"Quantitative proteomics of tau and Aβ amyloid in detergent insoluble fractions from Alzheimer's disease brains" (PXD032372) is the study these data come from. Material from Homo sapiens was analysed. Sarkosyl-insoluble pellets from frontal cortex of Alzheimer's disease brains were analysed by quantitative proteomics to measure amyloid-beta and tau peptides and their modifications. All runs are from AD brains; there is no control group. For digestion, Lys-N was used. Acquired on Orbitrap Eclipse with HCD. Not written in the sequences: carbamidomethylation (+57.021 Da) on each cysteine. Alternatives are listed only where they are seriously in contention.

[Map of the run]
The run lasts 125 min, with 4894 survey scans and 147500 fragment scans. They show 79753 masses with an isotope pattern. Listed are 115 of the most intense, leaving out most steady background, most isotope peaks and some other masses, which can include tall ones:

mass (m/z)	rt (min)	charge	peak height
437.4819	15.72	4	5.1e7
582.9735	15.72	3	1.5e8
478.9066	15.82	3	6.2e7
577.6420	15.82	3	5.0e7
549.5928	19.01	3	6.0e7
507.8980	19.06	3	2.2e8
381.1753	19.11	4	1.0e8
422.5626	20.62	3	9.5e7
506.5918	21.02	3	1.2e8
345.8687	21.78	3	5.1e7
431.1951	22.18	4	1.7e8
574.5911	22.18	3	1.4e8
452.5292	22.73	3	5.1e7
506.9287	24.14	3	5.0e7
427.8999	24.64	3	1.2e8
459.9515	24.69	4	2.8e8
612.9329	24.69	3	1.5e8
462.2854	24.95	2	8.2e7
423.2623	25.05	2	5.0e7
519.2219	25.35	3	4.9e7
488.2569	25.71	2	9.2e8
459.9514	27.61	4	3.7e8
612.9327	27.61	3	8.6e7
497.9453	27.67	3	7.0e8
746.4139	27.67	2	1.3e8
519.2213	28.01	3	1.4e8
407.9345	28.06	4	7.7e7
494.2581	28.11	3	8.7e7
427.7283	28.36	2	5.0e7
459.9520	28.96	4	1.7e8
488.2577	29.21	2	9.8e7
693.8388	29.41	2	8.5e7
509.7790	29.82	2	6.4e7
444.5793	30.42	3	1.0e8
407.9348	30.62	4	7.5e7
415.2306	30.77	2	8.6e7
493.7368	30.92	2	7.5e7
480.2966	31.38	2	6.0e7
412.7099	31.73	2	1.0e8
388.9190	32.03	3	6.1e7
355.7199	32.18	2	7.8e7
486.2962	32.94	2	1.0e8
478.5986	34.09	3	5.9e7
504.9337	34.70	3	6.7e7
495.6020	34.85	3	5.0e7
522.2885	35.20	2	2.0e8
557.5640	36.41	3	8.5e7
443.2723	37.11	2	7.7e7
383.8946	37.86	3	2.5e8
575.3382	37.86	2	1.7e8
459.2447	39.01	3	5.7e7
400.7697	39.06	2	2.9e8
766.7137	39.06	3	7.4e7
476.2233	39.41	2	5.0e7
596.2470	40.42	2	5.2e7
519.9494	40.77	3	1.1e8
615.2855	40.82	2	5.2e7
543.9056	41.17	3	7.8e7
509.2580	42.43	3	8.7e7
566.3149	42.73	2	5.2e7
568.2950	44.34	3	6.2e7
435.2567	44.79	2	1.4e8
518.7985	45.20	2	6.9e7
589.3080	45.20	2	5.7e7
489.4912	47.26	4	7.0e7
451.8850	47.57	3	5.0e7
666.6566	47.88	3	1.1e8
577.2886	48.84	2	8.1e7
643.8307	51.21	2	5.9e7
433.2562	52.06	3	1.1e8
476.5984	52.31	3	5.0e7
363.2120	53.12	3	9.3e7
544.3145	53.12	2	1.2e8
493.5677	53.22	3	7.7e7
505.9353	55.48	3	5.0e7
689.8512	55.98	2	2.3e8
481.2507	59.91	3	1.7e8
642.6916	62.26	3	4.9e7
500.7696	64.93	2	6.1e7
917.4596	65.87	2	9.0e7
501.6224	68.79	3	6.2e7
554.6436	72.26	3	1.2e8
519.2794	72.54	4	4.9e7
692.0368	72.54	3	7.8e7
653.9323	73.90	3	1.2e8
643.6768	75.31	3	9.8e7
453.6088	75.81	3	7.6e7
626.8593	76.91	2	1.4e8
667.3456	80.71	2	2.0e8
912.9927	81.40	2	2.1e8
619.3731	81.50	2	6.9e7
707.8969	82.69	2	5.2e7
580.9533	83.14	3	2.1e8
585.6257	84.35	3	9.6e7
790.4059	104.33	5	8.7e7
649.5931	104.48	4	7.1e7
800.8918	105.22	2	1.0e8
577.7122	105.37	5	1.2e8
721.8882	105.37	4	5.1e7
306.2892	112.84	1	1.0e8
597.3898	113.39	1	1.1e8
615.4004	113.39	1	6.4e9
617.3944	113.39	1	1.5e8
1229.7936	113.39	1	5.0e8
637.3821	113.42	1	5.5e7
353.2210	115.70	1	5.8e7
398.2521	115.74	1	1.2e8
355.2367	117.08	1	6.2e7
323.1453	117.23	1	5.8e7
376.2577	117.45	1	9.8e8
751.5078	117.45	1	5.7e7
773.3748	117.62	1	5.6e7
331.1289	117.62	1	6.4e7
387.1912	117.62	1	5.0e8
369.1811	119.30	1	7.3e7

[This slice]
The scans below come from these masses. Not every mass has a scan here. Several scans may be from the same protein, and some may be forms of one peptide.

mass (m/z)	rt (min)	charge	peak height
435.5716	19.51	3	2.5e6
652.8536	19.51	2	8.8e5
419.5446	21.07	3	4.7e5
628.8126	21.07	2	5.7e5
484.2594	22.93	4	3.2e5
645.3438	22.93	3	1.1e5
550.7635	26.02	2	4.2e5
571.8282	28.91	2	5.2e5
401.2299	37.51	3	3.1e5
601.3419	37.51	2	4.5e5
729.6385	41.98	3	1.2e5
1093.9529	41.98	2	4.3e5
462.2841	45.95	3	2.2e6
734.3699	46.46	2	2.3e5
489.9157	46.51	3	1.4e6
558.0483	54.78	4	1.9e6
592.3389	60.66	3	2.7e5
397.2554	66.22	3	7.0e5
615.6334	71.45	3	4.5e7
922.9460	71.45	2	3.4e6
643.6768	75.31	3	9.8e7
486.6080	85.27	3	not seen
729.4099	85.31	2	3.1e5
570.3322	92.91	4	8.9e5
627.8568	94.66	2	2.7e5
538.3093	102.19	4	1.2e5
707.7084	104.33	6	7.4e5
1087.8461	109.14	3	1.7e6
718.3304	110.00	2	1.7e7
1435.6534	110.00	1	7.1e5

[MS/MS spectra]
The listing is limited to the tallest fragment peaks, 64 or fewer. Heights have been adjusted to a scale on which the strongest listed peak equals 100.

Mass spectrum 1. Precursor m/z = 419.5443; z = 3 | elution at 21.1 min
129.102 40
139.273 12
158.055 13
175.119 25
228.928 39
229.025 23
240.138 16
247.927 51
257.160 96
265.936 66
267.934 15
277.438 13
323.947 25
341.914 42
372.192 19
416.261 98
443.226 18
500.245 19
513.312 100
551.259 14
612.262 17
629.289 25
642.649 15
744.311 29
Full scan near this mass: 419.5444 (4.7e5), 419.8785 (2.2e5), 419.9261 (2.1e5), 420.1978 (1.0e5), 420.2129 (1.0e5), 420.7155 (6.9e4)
Best match: KENAGEDPGLAR, almost certain, 99%
Source protein: Dermcidin (DCD, P81605), a common contaminant
Peak labels: 175.119 is y1, 240.138 is b2-H2O, 257.160 is y5++, 372.192 is b3, 416.261 is y4, 443.226 is b4, 500.245 is b5, 513.312 is y5, 612.262 is b6-NH3, 629.289 is b6, 744.311 is b7

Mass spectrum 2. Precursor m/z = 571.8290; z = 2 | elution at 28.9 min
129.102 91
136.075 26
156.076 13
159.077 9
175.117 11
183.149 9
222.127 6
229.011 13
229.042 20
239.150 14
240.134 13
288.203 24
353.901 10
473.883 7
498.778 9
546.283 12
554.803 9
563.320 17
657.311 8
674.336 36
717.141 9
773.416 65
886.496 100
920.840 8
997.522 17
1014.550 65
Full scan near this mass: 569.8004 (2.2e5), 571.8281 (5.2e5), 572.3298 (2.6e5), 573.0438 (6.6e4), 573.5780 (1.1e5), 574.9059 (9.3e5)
Best match: KQLVQEELR, almost certain, 99%
Source protein: Serine/threonine-protein kinase MRCK beta (CDC42BPB, Q9Y5S2)
Peak labels: 175.117 is y1, 239.150 is b2-H2O, 240.134 is b2-NH3, 288.203 is y2, 498.778 is y8-H2O++, 546.283 is y4, 563.320 is p-NH3++, 657.311 is y5-NH3, 674.336 is y5, 773.416 is y6, 886.496 is y7, 997.522 is y8-NH3, 1014.550 is y8

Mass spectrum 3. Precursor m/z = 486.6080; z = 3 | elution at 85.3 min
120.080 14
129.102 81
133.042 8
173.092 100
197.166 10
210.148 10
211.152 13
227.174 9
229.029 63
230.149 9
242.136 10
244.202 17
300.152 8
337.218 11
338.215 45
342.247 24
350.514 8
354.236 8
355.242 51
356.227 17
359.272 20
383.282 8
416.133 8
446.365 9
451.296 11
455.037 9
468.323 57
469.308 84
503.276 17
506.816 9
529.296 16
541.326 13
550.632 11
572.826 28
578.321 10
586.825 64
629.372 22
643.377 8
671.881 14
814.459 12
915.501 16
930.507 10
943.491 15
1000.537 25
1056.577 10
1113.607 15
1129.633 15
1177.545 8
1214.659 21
Best match: KTIADIIRTCLGP, almost certain, 99%
Source protein: T-complex protein 1 subunit gamma (CCT3, P49368)
Peak labels: 133.042 is imm(C(cam)), 173.092 is y2, 230.149 is b2, 300.152 is internal-IAD, 506.816 is b9++, 529.296 is b5, 578.321 is b10-NH3++, 586.825 is b10++, 643.377 is b11++, 671.881 is b12++

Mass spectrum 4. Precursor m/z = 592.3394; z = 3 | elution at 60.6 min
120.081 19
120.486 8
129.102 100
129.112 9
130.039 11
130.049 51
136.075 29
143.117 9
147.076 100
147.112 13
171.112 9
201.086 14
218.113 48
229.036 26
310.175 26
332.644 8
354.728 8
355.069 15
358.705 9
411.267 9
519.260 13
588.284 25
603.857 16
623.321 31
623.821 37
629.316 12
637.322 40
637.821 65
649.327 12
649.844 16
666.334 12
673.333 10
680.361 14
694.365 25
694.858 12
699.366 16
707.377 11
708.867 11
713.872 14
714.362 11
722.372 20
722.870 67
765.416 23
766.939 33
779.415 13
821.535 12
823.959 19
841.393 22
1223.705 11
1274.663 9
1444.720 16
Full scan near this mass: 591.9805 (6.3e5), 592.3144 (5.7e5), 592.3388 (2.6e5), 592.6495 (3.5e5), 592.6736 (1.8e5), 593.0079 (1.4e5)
Best match: KNPRIVLLDSSLEYK, almost certain, 99%
Source protein: T-complex protein 1 subunit gamma (CCT3, P49368)
Peak labels: 129.102 is y1-H2O, 129.112 is imm(R), 136.075 is imm(Y), 147.076 is y2-NH3++, 147.112 is y1, 310.175 is y2, 354.728 is b6++, 411.267 is b7++, 766.939 is y13++, 821.535 is b7, 823.959 is y14++, 841.393 is y7, 1223.705 is b11

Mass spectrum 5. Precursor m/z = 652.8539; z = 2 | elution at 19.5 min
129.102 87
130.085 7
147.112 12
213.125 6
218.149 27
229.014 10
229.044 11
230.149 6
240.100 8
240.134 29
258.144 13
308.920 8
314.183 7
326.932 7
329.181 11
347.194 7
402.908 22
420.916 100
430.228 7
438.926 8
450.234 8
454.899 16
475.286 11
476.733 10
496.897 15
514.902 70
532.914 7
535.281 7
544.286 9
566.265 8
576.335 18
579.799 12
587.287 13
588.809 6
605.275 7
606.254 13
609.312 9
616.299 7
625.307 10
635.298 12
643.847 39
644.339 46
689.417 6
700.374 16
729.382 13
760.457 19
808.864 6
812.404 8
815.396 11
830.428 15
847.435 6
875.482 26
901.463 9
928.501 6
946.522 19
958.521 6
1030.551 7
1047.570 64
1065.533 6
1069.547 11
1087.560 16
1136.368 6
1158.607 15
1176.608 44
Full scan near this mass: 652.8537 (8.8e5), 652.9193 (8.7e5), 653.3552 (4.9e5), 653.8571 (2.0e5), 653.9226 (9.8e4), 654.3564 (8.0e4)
Best match: KETADAITKEAK, almost certain, 99%
Source protein: Receptor expression-enhancing protein 5 (REEP5, Q00765)
Peak labels: 129.102 is y1-H2O, 130.085 is y1-NH3, 147.112 is y1, 218.149 is y2, 230.149 is a2, 240.134 is b2-H2O, 258.144 is b2, 329.181 is y3-H2O, 347.194 is y3, 430.228 is b4, 475.286 is y4, 535.281 is b10-H2O++, 544.286 is b10++, 576.335 is y5, 579.799 is b11++, 588.809 is y11++, 616.299 is b6, 643.847 is p-H2O++, 644.339 is p-NH3++, 689.417 is y6, 729.382 is b7, 760.457 is y7, 812.404 is b8-H2O, 830.428 is b8, 875.482 is y8, 928.501 is y9-H2O, 946.522 is y9, 958.521 is b9, 1030.551 is y10-NH3, 1047.570 is y10, 1069.547 is b10-H2O, 1087.560 is b10, 1158.607 is b11, 1176.608 is y11

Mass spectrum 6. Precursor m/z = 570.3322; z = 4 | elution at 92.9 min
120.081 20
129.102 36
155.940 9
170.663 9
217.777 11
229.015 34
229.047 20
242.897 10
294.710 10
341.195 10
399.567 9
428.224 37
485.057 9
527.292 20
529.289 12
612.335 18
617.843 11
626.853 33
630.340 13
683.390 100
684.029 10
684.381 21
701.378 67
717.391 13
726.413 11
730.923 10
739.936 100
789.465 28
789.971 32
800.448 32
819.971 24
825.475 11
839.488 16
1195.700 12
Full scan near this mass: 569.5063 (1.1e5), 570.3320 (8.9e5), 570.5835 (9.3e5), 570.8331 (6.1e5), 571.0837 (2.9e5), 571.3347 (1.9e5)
Best match: KTAVETAVLLLRIDDIVSGHK, almost certain, 99%
Source protein: T-complex protein 1 subunit gamma (CCT3, P49368)
Peak labels: 129.102 is y1-H2O, 341.195 is y3, 428.224 is y4, 527.292 is y5, 529.289 is b5, 612.335 is b6-H2O, 617.843 is y11-H2O++, 626.853 is y11++, 630.340 is b6, 683.390 is y12++, 701.378 is b7, 730.923 is y13-H2O++, 739.936 is y13++, 789.465 is y14++, 789.971 is y14++ iso1, 800.448 is b8, 819.971 is b15++

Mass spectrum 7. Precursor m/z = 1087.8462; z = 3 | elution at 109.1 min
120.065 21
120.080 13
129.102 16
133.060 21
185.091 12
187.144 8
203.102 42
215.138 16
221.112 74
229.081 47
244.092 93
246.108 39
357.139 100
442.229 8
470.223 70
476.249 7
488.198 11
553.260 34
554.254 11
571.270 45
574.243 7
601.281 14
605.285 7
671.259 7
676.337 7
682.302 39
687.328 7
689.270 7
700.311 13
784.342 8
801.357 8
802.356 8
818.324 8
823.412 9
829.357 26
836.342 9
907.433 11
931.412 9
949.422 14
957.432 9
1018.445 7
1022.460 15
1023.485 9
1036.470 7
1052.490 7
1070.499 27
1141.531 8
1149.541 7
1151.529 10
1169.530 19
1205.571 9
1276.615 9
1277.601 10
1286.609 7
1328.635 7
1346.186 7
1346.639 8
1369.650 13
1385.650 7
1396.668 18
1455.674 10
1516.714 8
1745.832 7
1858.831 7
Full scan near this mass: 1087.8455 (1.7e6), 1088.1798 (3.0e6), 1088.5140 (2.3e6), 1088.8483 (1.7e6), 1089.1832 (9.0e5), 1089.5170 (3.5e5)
Best match: [Acetyl]-ADQLTEEQIAEFKEAFSLFDKDGDGTITT, almost certain, 99%
Source protein: Calmodulin-1 (CALM1, P0DP23)
Peak labels: 120.065 is y1, 120.080 is imm(F), 187.144 is internal-LT-CO, 203.102 is y2-H2O, 215.138 is internal-LT, 221.112 is y2, 229.081 is b2, 244.092 is internal-DQ, 357.139 is b3, 442.229 is a4, 470.223 is b4, 476.249 is internal-AEFK, 488.198 is internal-TEEQ, 553.260 is b5-H2O, 571.270 is b5, 682.302 is b6-H2O, 700.311 is b6, 801.357 is a7, 802.356 is a7 iso1, 829.357 is b7, 907.433 is y9, 1022.460 is y10, 1052.490 is b9-H2O, 1070.499 is b9, 1141.531 is b10, 1151.529 is y11-H2O, 1169.530 is y11, 1369.650 is y13, 1385.650 is b24++, 1396.668 is y25++, 1455.674 is b26-H2O++, 1516.714 is y14, 1745.832 is b15

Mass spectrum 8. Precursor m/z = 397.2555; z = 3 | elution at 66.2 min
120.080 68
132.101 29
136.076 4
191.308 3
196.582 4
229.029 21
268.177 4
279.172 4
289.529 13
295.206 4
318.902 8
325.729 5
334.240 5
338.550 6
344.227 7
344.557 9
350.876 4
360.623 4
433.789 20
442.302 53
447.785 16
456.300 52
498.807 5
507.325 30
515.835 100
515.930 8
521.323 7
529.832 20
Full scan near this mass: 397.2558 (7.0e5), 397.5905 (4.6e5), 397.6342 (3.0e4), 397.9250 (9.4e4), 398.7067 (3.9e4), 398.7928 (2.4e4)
Best match: KRIIRPFFL, more likely than not, 75%
Source protein: Receptor expression-enhancing protein 5 (REEP5, Q00765), if the peptide is right
Peak labels: 120.080 is imm(F), 132.101 is y1, 268.177 is b2-NH3, 279.172 is y2, 325.729 is b5-NH3++, 334.240 is b5++, 447.785 is b7-NH3++, 456.300 is b7++, 521.323 is b8-NH3++, 529.832 is b8++

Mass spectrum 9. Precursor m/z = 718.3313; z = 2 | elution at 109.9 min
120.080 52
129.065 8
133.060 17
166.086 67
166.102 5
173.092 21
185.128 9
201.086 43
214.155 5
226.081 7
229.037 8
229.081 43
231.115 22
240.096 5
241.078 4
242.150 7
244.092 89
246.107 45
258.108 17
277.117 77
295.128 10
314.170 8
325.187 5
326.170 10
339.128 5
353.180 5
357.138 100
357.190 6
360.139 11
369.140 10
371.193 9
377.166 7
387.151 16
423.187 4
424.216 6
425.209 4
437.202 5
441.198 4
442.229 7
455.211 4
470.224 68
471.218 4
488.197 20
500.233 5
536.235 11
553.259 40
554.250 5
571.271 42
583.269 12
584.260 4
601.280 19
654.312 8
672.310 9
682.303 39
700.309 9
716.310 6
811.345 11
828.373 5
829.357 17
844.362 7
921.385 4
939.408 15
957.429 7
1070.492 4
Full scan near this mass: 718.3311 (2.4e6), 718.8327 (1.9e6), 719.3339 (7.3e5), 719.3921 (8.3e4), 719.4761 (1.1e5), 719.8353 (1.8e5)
Relative to scan 7, the neutral mass is about 1825.87 Da lighter. Recurring here: that scan's b2, b3, b4, b5, b6, b7 and b9.
Best match: [Acetyl]-ADQLTEEQIAEF, almost certain, 99%
Source protein: Calmodulin-1 (CALM1, P0DP23)
Peak labels: 120.080 is imm(F), 166.086 is y1, 185.128 is internal-IA, 201.086 is a2, 214.155 is internal-QL-CO, 229.081 is b2, 240.096 is internal-EQ-H2O, 242.150 is internal-QL, 244.092 is internal-DQ, 258.108 is internal-EQ, 277.117 is y2-H2O, 295.128 is y2, 314.170 is internal-IAE, 339.128 is b3-H2O, 353.180 is internal-EQI-H2O, 357.138 is b3, 360.139 is internal-TEE, 369.140 is internal-EEQ-H2O, 371.193 is internal-EQI, 387.151 is internal-EEQ, 442.229 is a4, 470.224 is b4, 488.197 is internal-TEEQ, 500.233 is internal-EEQI, 553.259 is b5-H2O, 554.250 is b5-NH3, 571.271 is b5, 682.303 is b6-H2O, 700.309 is b6, 811.345 is b7-H2O, 829.357 is b7, 939.408 is b8-H2O, 1070.492 is b9

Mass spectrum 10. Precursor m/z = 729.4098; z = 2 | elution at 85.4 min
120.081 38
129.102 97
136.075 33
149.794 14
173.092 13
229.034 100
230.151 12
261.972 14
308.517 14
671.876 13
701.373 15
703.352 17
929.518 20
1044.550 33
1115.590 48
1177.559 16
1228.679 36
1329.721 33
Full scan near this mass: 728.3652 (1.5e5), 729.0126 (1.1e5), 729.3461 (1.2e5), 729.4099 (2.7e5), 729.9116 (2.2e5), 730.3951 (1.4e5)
Same neutral mass as scan 3, at another charge and at about the same time. The peaks in common include scan 3's b2, b12++ and y2.
Best match: KTIADIIRTCLGP, almost certain, 99%
Source protein: T-complex protein 1 subunit gamma (CCT3, P49368)
Peak labels: 173.092 is y2, 230.151 is b2, 671.876 is b12++, 703.352 is y6, 929.518 is y8, 1044.550 is y9, 1115.590 is y10, 1228.679 is y11, 1329.721 is y12

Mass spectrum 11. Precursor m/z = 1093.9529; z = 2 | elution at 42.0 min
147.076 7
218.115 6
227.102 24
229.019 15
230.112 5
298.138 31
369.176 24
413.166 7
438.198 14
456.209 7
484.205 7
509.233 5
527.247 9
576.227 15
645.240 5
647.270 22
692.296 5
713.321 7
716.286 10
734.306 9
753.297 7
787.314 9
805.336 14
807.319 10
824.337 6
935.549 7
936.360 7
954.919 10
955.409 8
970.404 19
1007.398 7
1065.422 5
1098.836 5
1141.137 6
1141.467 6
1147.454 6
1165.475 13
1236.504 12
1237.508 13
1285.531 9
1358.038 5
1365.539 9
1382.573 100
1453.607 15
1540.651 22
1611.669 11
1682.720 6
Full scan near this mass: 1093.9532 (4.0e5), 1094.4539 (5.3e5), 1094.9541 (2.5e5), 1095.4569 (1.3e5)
Best match: YDPEAASAPGSGNPCHEASAAQ, almost certain, 99%
Source protein: Dermcidin (DCD, P81605), a common contaminant
Peak labels: 147.076 is y1, 218.115 is y2, 227.102 is internal-PE, 230.112 is internal-AAS, 298.138 is internal-PEA, 369.176 is internal-PEAA, 413.166 is internal-DPEA, 456.209 is internal-PEAAS, 527.247 is internal-PEAASA, 576.227 is b5, 647.270 is b6, 713.321 is y7, 716.286 is b7-H2O, 734.306 is b7, 787.314 is b8-H2O, 805.336 is b8, 954.919 is y20++, 970.404 is y9, 1141.467 is y11, 1285.531 is y13, 1365.539 is y14-NH3, 1382.573 is y14, 1453.607 is y15, 1540.651 is y16, 1611.669 is b16, 1682.720 is y18

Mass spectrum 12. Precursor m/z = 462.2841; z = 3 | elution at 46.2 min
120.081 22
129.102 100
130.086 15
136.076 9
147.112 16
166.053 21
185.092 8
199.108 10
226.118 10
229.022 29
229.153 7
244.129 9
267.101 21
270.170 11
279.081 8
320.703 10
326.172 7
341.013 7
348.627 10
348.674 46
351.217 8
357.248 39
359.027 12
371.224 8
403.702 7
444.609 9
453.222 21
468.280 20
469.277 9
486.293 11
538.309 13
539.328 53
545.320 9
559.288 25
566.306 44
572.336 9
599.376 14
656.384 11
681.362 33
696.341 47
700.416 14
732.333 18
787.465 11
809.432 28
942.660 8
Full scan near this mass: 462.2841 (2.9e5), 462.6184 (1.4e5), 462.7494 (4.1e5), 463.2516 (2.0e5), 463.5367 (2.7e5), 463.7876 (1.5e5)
Best match: KIKDLSTIEPLK, highly likely, 85%; or KLKDISTLEPLK, less likely, 10%
The sequence fits with Ile and with Leu.
Source protein: Acidic leucine-rich nuclear phosphoprotein 32 family member A (ANP32A, P39687) (or a close relative)
Peak labels, taking the likeliest candidate: 129.102 is y1-H2O, 130.086 is y1-NH3, 147.112 is y1, 357.248 is y3, 468.280 is b4-NH3, 486.293 is y4, 572.336 is y10++, 599.376 is y5, 700.416 is y6, 787.465 is y7

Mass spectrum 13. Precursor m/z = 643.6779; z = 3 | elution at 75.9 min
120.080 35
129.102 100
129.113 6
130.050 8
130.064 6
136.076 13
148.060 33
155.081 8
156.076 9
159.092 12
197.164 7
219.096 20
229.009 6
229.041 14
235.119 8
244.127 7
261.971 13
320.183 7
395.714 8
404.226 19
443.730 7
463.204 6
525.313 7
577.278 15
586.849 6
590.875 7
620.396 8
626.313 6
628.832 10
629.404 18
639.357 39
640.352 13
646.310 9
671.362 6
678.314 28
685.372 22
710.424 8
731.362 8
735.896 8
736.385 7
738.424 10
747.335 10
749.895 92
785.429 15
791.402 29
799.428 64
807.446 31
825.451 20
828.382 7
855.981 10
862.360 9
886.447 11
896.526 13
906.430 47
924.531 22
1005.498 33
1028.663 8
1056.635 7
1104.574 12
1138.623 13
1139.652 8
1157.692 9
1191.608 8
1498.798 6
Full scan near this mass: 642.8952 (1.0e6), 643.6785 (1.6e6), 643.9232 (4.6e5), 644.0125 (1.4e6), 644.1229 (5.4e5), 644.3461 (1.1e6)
Best match: KLELSDNRVSGGLEVLAE, highly likely, 90%
Source protein: Acidic leucine-rich nuclear phosphoprotein 32 family member A (ANP32A, P39687)
Peak labels: 129.113 is imm(R), 130.050 is y1-H2O, 148.060 is y1, 219.096 is y2, 244.127 is internal-VSG, 628.832 is b12++, 685.372 is b13++, 749.895 is b14++, 799.428 is b15++, 855.981 is b16++, 1498.798 is b14
Likely also present: RVPTANVSVVDLTCRLE/3 at m/z 643.68, with 525.313 is b5, 577.278 is y4, 639.357 is b6, 738.424 is b7, 791.402 is y6, 825.451 is b8, 906.430 is y7, 1005.498 is y8, 1104.574 is y9, 1138.623 is b11, 1191.608 is y10

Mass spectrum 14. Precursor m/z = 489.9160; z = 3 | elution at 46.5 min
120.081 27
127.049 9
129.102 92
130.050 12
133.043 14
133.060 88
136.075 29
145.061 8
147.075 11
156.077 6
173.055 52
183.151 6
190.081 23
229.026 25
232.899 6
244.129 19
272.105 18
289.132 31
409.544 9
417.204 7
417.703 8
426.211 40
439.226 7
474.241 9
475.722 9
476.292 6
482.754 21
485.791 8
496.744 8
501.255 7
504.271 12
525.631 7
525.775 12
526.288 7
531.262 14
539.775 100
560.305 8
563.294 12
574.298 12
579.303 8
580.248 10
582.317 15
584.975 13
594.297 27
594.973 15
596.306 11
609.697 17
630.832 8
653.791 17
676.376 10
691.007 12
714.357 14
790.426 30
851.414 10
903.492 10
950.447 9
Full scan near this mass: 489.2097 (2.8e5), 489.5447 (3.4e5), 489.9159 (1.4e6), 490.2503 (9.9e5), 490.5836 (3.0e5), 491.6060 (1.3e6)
Best match: KCPNLTHLNLSGN, almost certain, 99%
Source protein: Acidic leucine-rich nuclear phosphoprotein 32 family member A (ANP32A, P39687)
Peak labels: 127.049 is internal-SG-H2O, 133.043 is imm(C(cam)), 133.060 is y1, 145.061 is internal-SG, 173.055 is y2-NH3, 190.081 is y2, 272.105 is b2-NH3, 289.132 is b2, 417.204 is b7-H2O++, 426.211 is b7++, 474.241 is b8-NH3++, 482.754 is b8++, 531.262 is b9-NH3++, 539.775 is b9++, 563.294 is internal-PNLTH, 630.832 is b11-H2O++, 676.376 is internal-PNLTHL, 714.357 is b6, 851.414 is b7

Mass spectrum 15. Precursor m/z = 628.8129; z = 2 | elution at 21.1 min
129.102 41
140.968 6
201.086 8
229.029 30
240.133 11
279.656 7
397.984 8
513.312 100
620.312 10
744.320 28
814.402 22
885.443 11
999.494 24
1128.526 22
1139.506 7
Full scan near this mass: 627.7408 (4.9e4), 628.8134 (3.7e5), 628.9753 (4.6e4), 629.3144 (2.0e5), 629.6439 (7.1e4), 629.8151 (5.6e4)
Best match: KENAGEDPGLAR, highly likely, 90%
Source protein: Dermcidin (DCD, P81605), a common contaminant
Peak labels: 240.133 is b2-H2O, 513.312 is y5, 620.312 is p-NH3++, 744.320 is b7, 814.402 is y8, 885.443 is y9, 999.494 is y10, 1128.526 is y11

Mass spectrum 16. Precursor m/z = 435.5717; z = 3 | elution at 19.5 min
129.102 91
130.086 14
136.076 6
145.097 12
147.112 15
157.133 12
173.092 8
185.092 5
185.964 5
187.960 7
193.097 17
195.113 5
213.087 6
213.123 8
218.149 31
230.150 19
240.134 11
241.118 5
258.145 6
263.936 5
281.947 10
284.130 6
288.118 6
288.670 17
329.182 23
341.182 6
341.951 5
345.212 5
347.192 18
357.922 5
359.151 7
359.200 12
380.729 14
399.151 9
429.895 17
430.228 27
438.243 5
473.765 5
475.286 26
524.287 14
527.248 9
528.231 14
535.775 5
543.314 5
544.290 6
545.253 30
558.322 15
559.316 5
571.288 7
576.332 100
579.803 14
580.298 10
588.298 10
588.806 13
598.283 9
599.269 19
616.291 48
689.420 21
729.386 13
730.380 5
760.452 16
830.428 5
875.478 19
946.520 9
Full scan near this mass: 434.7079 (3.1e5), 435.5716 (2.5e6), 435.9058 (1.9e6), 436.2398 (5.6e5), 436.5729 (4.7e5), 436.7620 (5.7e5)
Same neutral mass as scan 5, in a different charge state and at about the same time. The peaks in common include scan 5's y3, y4, y5, y6, y7, y8, y9 and y11++.
Best match: KETADAITKEAK, almost certain, 99%
Source protein: Receptor expression-enhancing protein 5 (REEP5, Q00765)
Peak labels: 129.102 is y1-H2O, 130.086 is y1-NH3, 145.097 is internal-TA-CO, 147.112 is y1, 173.092 is internal-TA, 218.149 is y2, 230.150 is a2, 240.134 is b2-H2O, 241.118 is b2-NH3, 258.145 is b2, 288.118 is internal-TAD, 288.670 is y5++, 329.182 is y3-H2O, 341.182 is b3-H2O, 345.212 is y6++, 347.192 is y3, 380.729 is y7++, 429.895 is p-NH3+++, 430.228 is b4, 438.243 is y8++, 473.765 is y9++, 475.286 is y4, 524.287 is y10++, 527.248 is b5-H2O, 528.231 is b5-NH3, 535.775 is b10-NH3++, 544.290 is b10++, 545.253 is b5, 558.322 is y5-H2O, 571.288 is b11-NH3++, 576.332 is y5, 579.803 is b11++, 580.298 is y11-NH3++, 588.298 is a6, 588.806 is y11++, 598.283 is b6-H2O, 599.269 is b6-NH3, 616.291 is b6, 689.420 is y6, 760.452 is y7, 830.428 is b8, 875.478 is y8, 946.520 is y9

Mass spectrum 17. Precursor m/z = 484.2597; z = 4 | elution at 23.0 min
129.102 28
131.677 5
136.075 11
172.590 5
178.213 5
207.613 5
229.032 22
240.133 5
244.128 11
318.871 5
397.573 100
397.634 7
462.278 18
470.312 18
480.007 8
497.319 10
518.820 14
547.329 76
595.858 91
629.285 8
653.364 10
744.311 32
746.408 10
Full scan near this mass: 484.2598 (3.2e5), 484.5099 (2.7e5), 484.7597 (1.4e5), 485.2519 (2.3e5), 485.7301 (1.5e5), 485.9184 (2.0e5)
Against scan 1, this peptide measures about 677.40 Da heavier. The peaks in common include scan 1's b6 and b7. Shifted by that mass, divided by the ion's charge: scan 1's y5++ to 595.858 (y11++ here).
Best match: KENAGEDPGLARQAPKPR, highly likely, 90%
Source protein: Dermcidin (DCD, P81605), a common contaminant
Peak labels: 240.133 is b2-H2O, 397.573 is y11+++, 462.278 is y8++, 497.319 is y4, 518.820 is y9++, 547.329 is y10++, 595.858 is y11++, 629.285 is b6, 653.364 is y12++, 744.311 is b7, 746.408 is y14++

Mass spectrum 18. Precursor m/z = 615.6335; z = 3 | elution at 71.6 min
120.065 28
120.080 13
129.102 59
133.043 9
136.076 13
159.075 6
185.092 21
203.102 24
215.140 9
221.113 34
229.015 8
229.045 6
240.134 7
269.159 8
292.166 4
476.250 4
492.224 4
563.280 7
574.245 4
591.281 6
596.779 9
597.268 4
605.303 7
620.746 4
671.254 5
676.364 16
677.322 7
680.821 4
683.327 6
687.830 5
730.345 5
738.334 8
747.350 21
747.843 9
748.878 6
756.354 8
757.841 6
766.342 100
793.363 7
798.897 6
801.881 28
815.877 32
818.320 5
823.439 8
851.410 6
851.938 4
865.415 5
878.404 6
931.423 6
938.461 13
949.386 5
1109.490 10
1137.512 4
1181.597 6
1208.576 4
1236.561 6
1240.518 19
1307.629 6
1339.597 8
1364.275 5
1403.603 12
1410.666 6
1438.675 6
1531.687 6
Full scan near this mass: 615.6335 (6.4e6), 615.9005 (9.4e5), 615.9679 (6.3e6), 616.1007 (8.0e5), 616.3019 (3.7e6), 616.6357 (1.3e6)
Against scan 7, this peptide measures about 1416.64 Da lighter. Shared peaks include scan 7's y1 and y2. Moved by the same mass, divided by the ion's charge: that scan's b24++ to 677.322 (b12++ here).
Best match: KEAFSLFDKDGDGTITT, almost certain, 99%
Source protein: Calmodulin-1 (CALM1, P0DP23)
Peak labels: 120.065 is y1, 120.080 is imm(F), 203.102 is y2-H2O, 221.113 is y2, 240.134 is b2-H2O, 476.250 is b4, 563.280 is b5, 676.364 is b6, 677.322 is b12++, 747.350 is b14-H2O++, 747.843 is b14-NH3++, 756.354 is b14++, 823.439 is b7, 938.461 is b8, 1181.597 is b10, 1410.666 is b13

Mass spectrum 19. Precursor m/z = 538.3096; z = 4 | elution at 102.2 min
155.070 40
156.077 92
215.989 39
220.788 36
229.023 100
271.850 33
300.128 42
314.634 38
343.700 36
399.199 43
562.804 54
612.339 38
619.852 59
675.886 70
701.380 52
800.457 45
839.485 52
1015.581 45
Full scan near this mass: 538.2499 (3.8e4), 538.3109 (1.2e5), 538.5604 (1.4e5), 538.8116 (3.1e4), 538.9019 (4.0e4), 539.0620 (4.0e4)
Compared with scan 6, this peptide measures about 128.09 Da lighter. Shared peaks include that scan's b7 and b8. Shifted by that mass, divided by the ion's charge: that scan's y4 to 300.128 (y3 here), y5 to 399.199 (y4 here), y11++ to 562.804 (y10++ here), y13++ to 675.886 (y12++ here).
Best match: KTAVETAVLLLRIDDIVSGH, highly likely, 90%
Source protein: T-complex protein 1 subunit gamma (CCT3, P49368)
Peak labels: 156.077 is y1, 300.128 is y3, 399.199 is y4, 562.804 is y10++, 612.339 is b6-H2O, 675.886 is y12++, 701.380 is b7, 800.457 is b8

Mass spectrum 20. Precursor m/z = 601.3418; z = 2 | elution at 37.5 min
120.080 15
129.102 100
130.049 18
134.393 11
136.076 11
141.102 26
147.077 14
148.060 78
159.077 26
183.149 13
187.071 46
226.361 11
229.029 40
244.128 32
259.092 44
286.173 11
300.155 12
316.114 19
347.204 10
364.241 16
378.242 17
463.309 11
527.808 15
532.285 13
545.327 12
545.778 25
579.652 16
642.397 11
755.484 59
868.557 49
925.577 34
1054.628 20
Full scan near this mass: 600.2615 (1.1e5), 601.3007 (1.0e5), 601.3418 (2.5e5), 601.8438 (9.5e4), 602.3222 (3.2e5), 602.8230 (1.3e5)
Best match: KKATVNLLGEE, almost certain, 99%
Source protein: Receptor expression-enhancing protein 5 (REEP5, Q00765)
Peak labels: 130.049 is y1-H2O, 148.060 is y1, 159.077 is internal-GE-CO, 187.071 is internal-GE, 259.092 is y2-H2O, 300.155 is internal-LGE, 316.114 is y3-H2O, 378.242 is b7++, 527.808 is b10++, 642.397 is b6, 755.484 is b7, 868.557 is b8, 925.577 is b9, 1054.628 is b10

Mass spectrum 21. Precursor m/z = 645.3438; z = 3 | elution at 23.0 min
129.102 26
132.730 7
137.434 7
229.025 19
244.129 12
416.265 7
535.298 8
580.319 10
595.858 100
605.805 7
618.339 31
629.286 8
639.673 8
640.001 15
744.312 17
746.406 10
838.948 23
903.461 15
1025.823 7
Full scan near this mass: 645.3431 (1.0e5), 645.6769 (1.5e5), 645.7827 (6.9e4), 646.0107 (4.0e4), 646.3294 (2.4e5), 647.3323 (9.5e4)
The same neutral mass as scan 17, at another charge and at about the same time. The peaks in common include scan 17's b6, b7, y11++ and y14++.
Best match: KENAGEDPGLARQAPKPR, highly likely, 90%
Source protein: Dermcidin (DCD, P81605), a common contaminant
Peak labels: 595.858 is y11++, 629.286 is b6, 639.673 is p-NH3+++, 640.001 is p-NH3+++ iso1, 744.312 is b7, 746.406 is y14++, 838.948 is y16++, 903.461 is y17++

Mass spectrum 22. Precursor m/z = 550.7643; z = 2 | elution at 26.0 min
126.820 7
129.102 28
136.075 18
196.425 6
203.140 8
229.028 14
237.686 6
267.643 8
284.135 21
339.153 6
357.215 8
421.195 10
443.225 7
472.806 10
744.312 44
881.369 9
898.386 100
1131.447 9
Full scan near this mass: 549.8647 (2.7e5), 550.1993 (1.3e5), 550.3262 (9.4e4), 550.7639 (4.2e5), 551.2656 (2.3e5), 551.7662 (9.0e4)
Against scan 1, this peptide measures about 156.10 Da lighter. Shared peaks include scan 1's b4 and b7. Moved by the same mass: scan 1's y5 to 357.215 (y4 here).
Best match: KENAGEDPGLA, highly likely, 90%
Source protein: Dermcidin (DCD, P81605), a common contaminant
Peak labels: 203.140 is y2, 357.215 is y4, 421.195 is b8++, 443.225 is b4, 744.312 is b7, 881.369 is b9-NH3, 898.386 is b9

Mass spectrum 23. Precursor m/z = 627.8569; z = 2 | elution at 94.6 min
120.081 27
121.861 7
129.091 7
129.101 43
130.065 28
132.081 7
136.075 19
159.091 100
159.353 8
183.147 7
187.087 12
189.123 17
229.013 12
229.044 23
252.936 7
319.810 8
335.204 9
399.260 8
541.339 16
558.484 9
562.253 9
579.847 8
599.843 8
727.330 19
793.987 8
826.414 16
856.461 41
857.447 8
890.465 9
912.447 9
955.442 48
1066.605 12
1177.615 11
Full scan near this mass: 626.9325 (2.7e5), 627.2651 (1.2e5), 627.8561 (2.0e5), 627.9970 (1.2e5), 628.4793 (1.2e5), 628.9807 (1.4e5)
Best match: KELGIWEPLAV, highly likely, 90%
Source protein: T-complex protein 1 subunit gamma (CCT3, P49368)
Peak labels: 159.091 is imm(W), 189.123 is y2, 399.260 is y4, 541.339 is b5, 856.461 is b7, 1066.605 is b9

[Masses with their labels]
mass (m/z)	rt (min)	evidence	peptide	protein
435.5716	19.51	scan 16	KETADAITKEAK	REEP5
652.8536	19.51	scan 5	KETADAITKEAK	REEP5
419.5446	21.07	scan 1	KENAGEDPGLAR	DCD, a contaminant
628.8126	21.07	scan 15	KENAGEDPGLAR	DCD, a contaminant
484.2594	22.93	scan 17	KENAGEDPGLARQAPKPR	DCD, a contaminant
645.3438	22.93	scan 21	KENAGEDPGLARQAPKPR	DCD, a contaminant
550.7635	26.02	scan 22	KENAGEDPGLA	DCD, a contaminant
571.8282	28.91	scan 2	KQLVQEELR	CDC42BPB
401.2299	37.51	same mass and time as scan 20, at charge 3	KKATVNLLGEE	REEP5
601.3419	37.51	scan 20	KKATVNLLGEE	REEP5
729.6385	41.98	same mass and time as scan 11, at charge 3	YDPEAASAPGSGNPCHEASAAQ	DCD, a contaminant
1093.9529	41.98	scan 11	YDPEAASAPGSGNPCHEASAAQ	DCD, a contaminant
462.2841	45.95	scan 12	KIKDLSTIEPLK	ANP32A (or a close relative)
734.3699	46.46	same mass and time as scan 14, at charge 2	KCPNLTHLNLSGN	ANP32A
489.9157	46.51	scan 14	KCPNLTHLNLSGN	ANP32A
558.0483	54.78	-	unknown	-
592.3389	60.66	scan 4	KNPRIVLLDSSLEYK	CCT3
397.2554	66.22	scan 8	KRIIRPFFL (uncertain)	REEP5, if the peptide is right
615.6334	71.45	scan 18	KEAFSLFDKDGDGTITT	CALM1
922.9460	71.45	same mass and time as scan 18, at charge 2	KEAFSLFDKDGDGTITT	CALM1
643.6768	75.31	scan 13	KLELSDNRVSGGLEVLAE	ANP32A
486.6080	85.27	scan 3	KTIADIIRTCLGP	CCT3
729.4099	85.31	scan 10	KTIADIIRTCLGP	CCT3
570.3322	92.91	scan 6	KTAVETAVLLLRIDDIVSGHK	CCT3
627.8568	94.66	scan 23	KELGIWEPLAV	CCT3
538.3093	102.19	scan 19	KTAVETAVLLLRIDDIVSGH	CCT3
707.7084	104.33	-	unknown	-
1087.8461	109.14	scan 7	[Acetyl]-ADQLTEEQIAEFKEAFSLFDKDGDGTITT	CALM1
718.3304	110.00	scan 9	[Acetyl]-ADQLTEEQIAEF	CALM1
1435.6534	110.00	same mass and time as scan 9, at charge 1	[Acetyl]-ADQLTEEQIAEF	CALM1

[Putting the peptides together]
- Scans 1, 11, 15, 17, 21 and 22: 4 peptides of Dermcidin (DCD, P81605), a common contaminant. These scans cover residues 20-59 of its 110 residues.
- Scans 3, 4, 6, 10, 19 and 23: 5 peptides of T-complex protein 1 subunit gamma (CCT3, P49368). These scans cover residues 31-43, 234-248, 491-501 and 507-527 of its 545 residues.
- Scans 5, 16 and 20: 2 peptides of Receptor expression-enhancing protein 5 (REEP5, Q00765). These scans cover residues 164-185 of its 189 residues. Scan 8 may belong here too.
- Scans 7, 9 and 18: 3 peptides of Calmodulin-1 (CALM1, P0DP23). These scans cover residues 2-30 of its 149 residues.
- Scans 12, 13 and 14: 3 peptides of Acidic leucine-rich nuclear phosphoprotein 32 family member A (ANP32A, P39687). These scans cover residues 68-110 of its 249 residues. 1 of the peptides could also come from a close relative.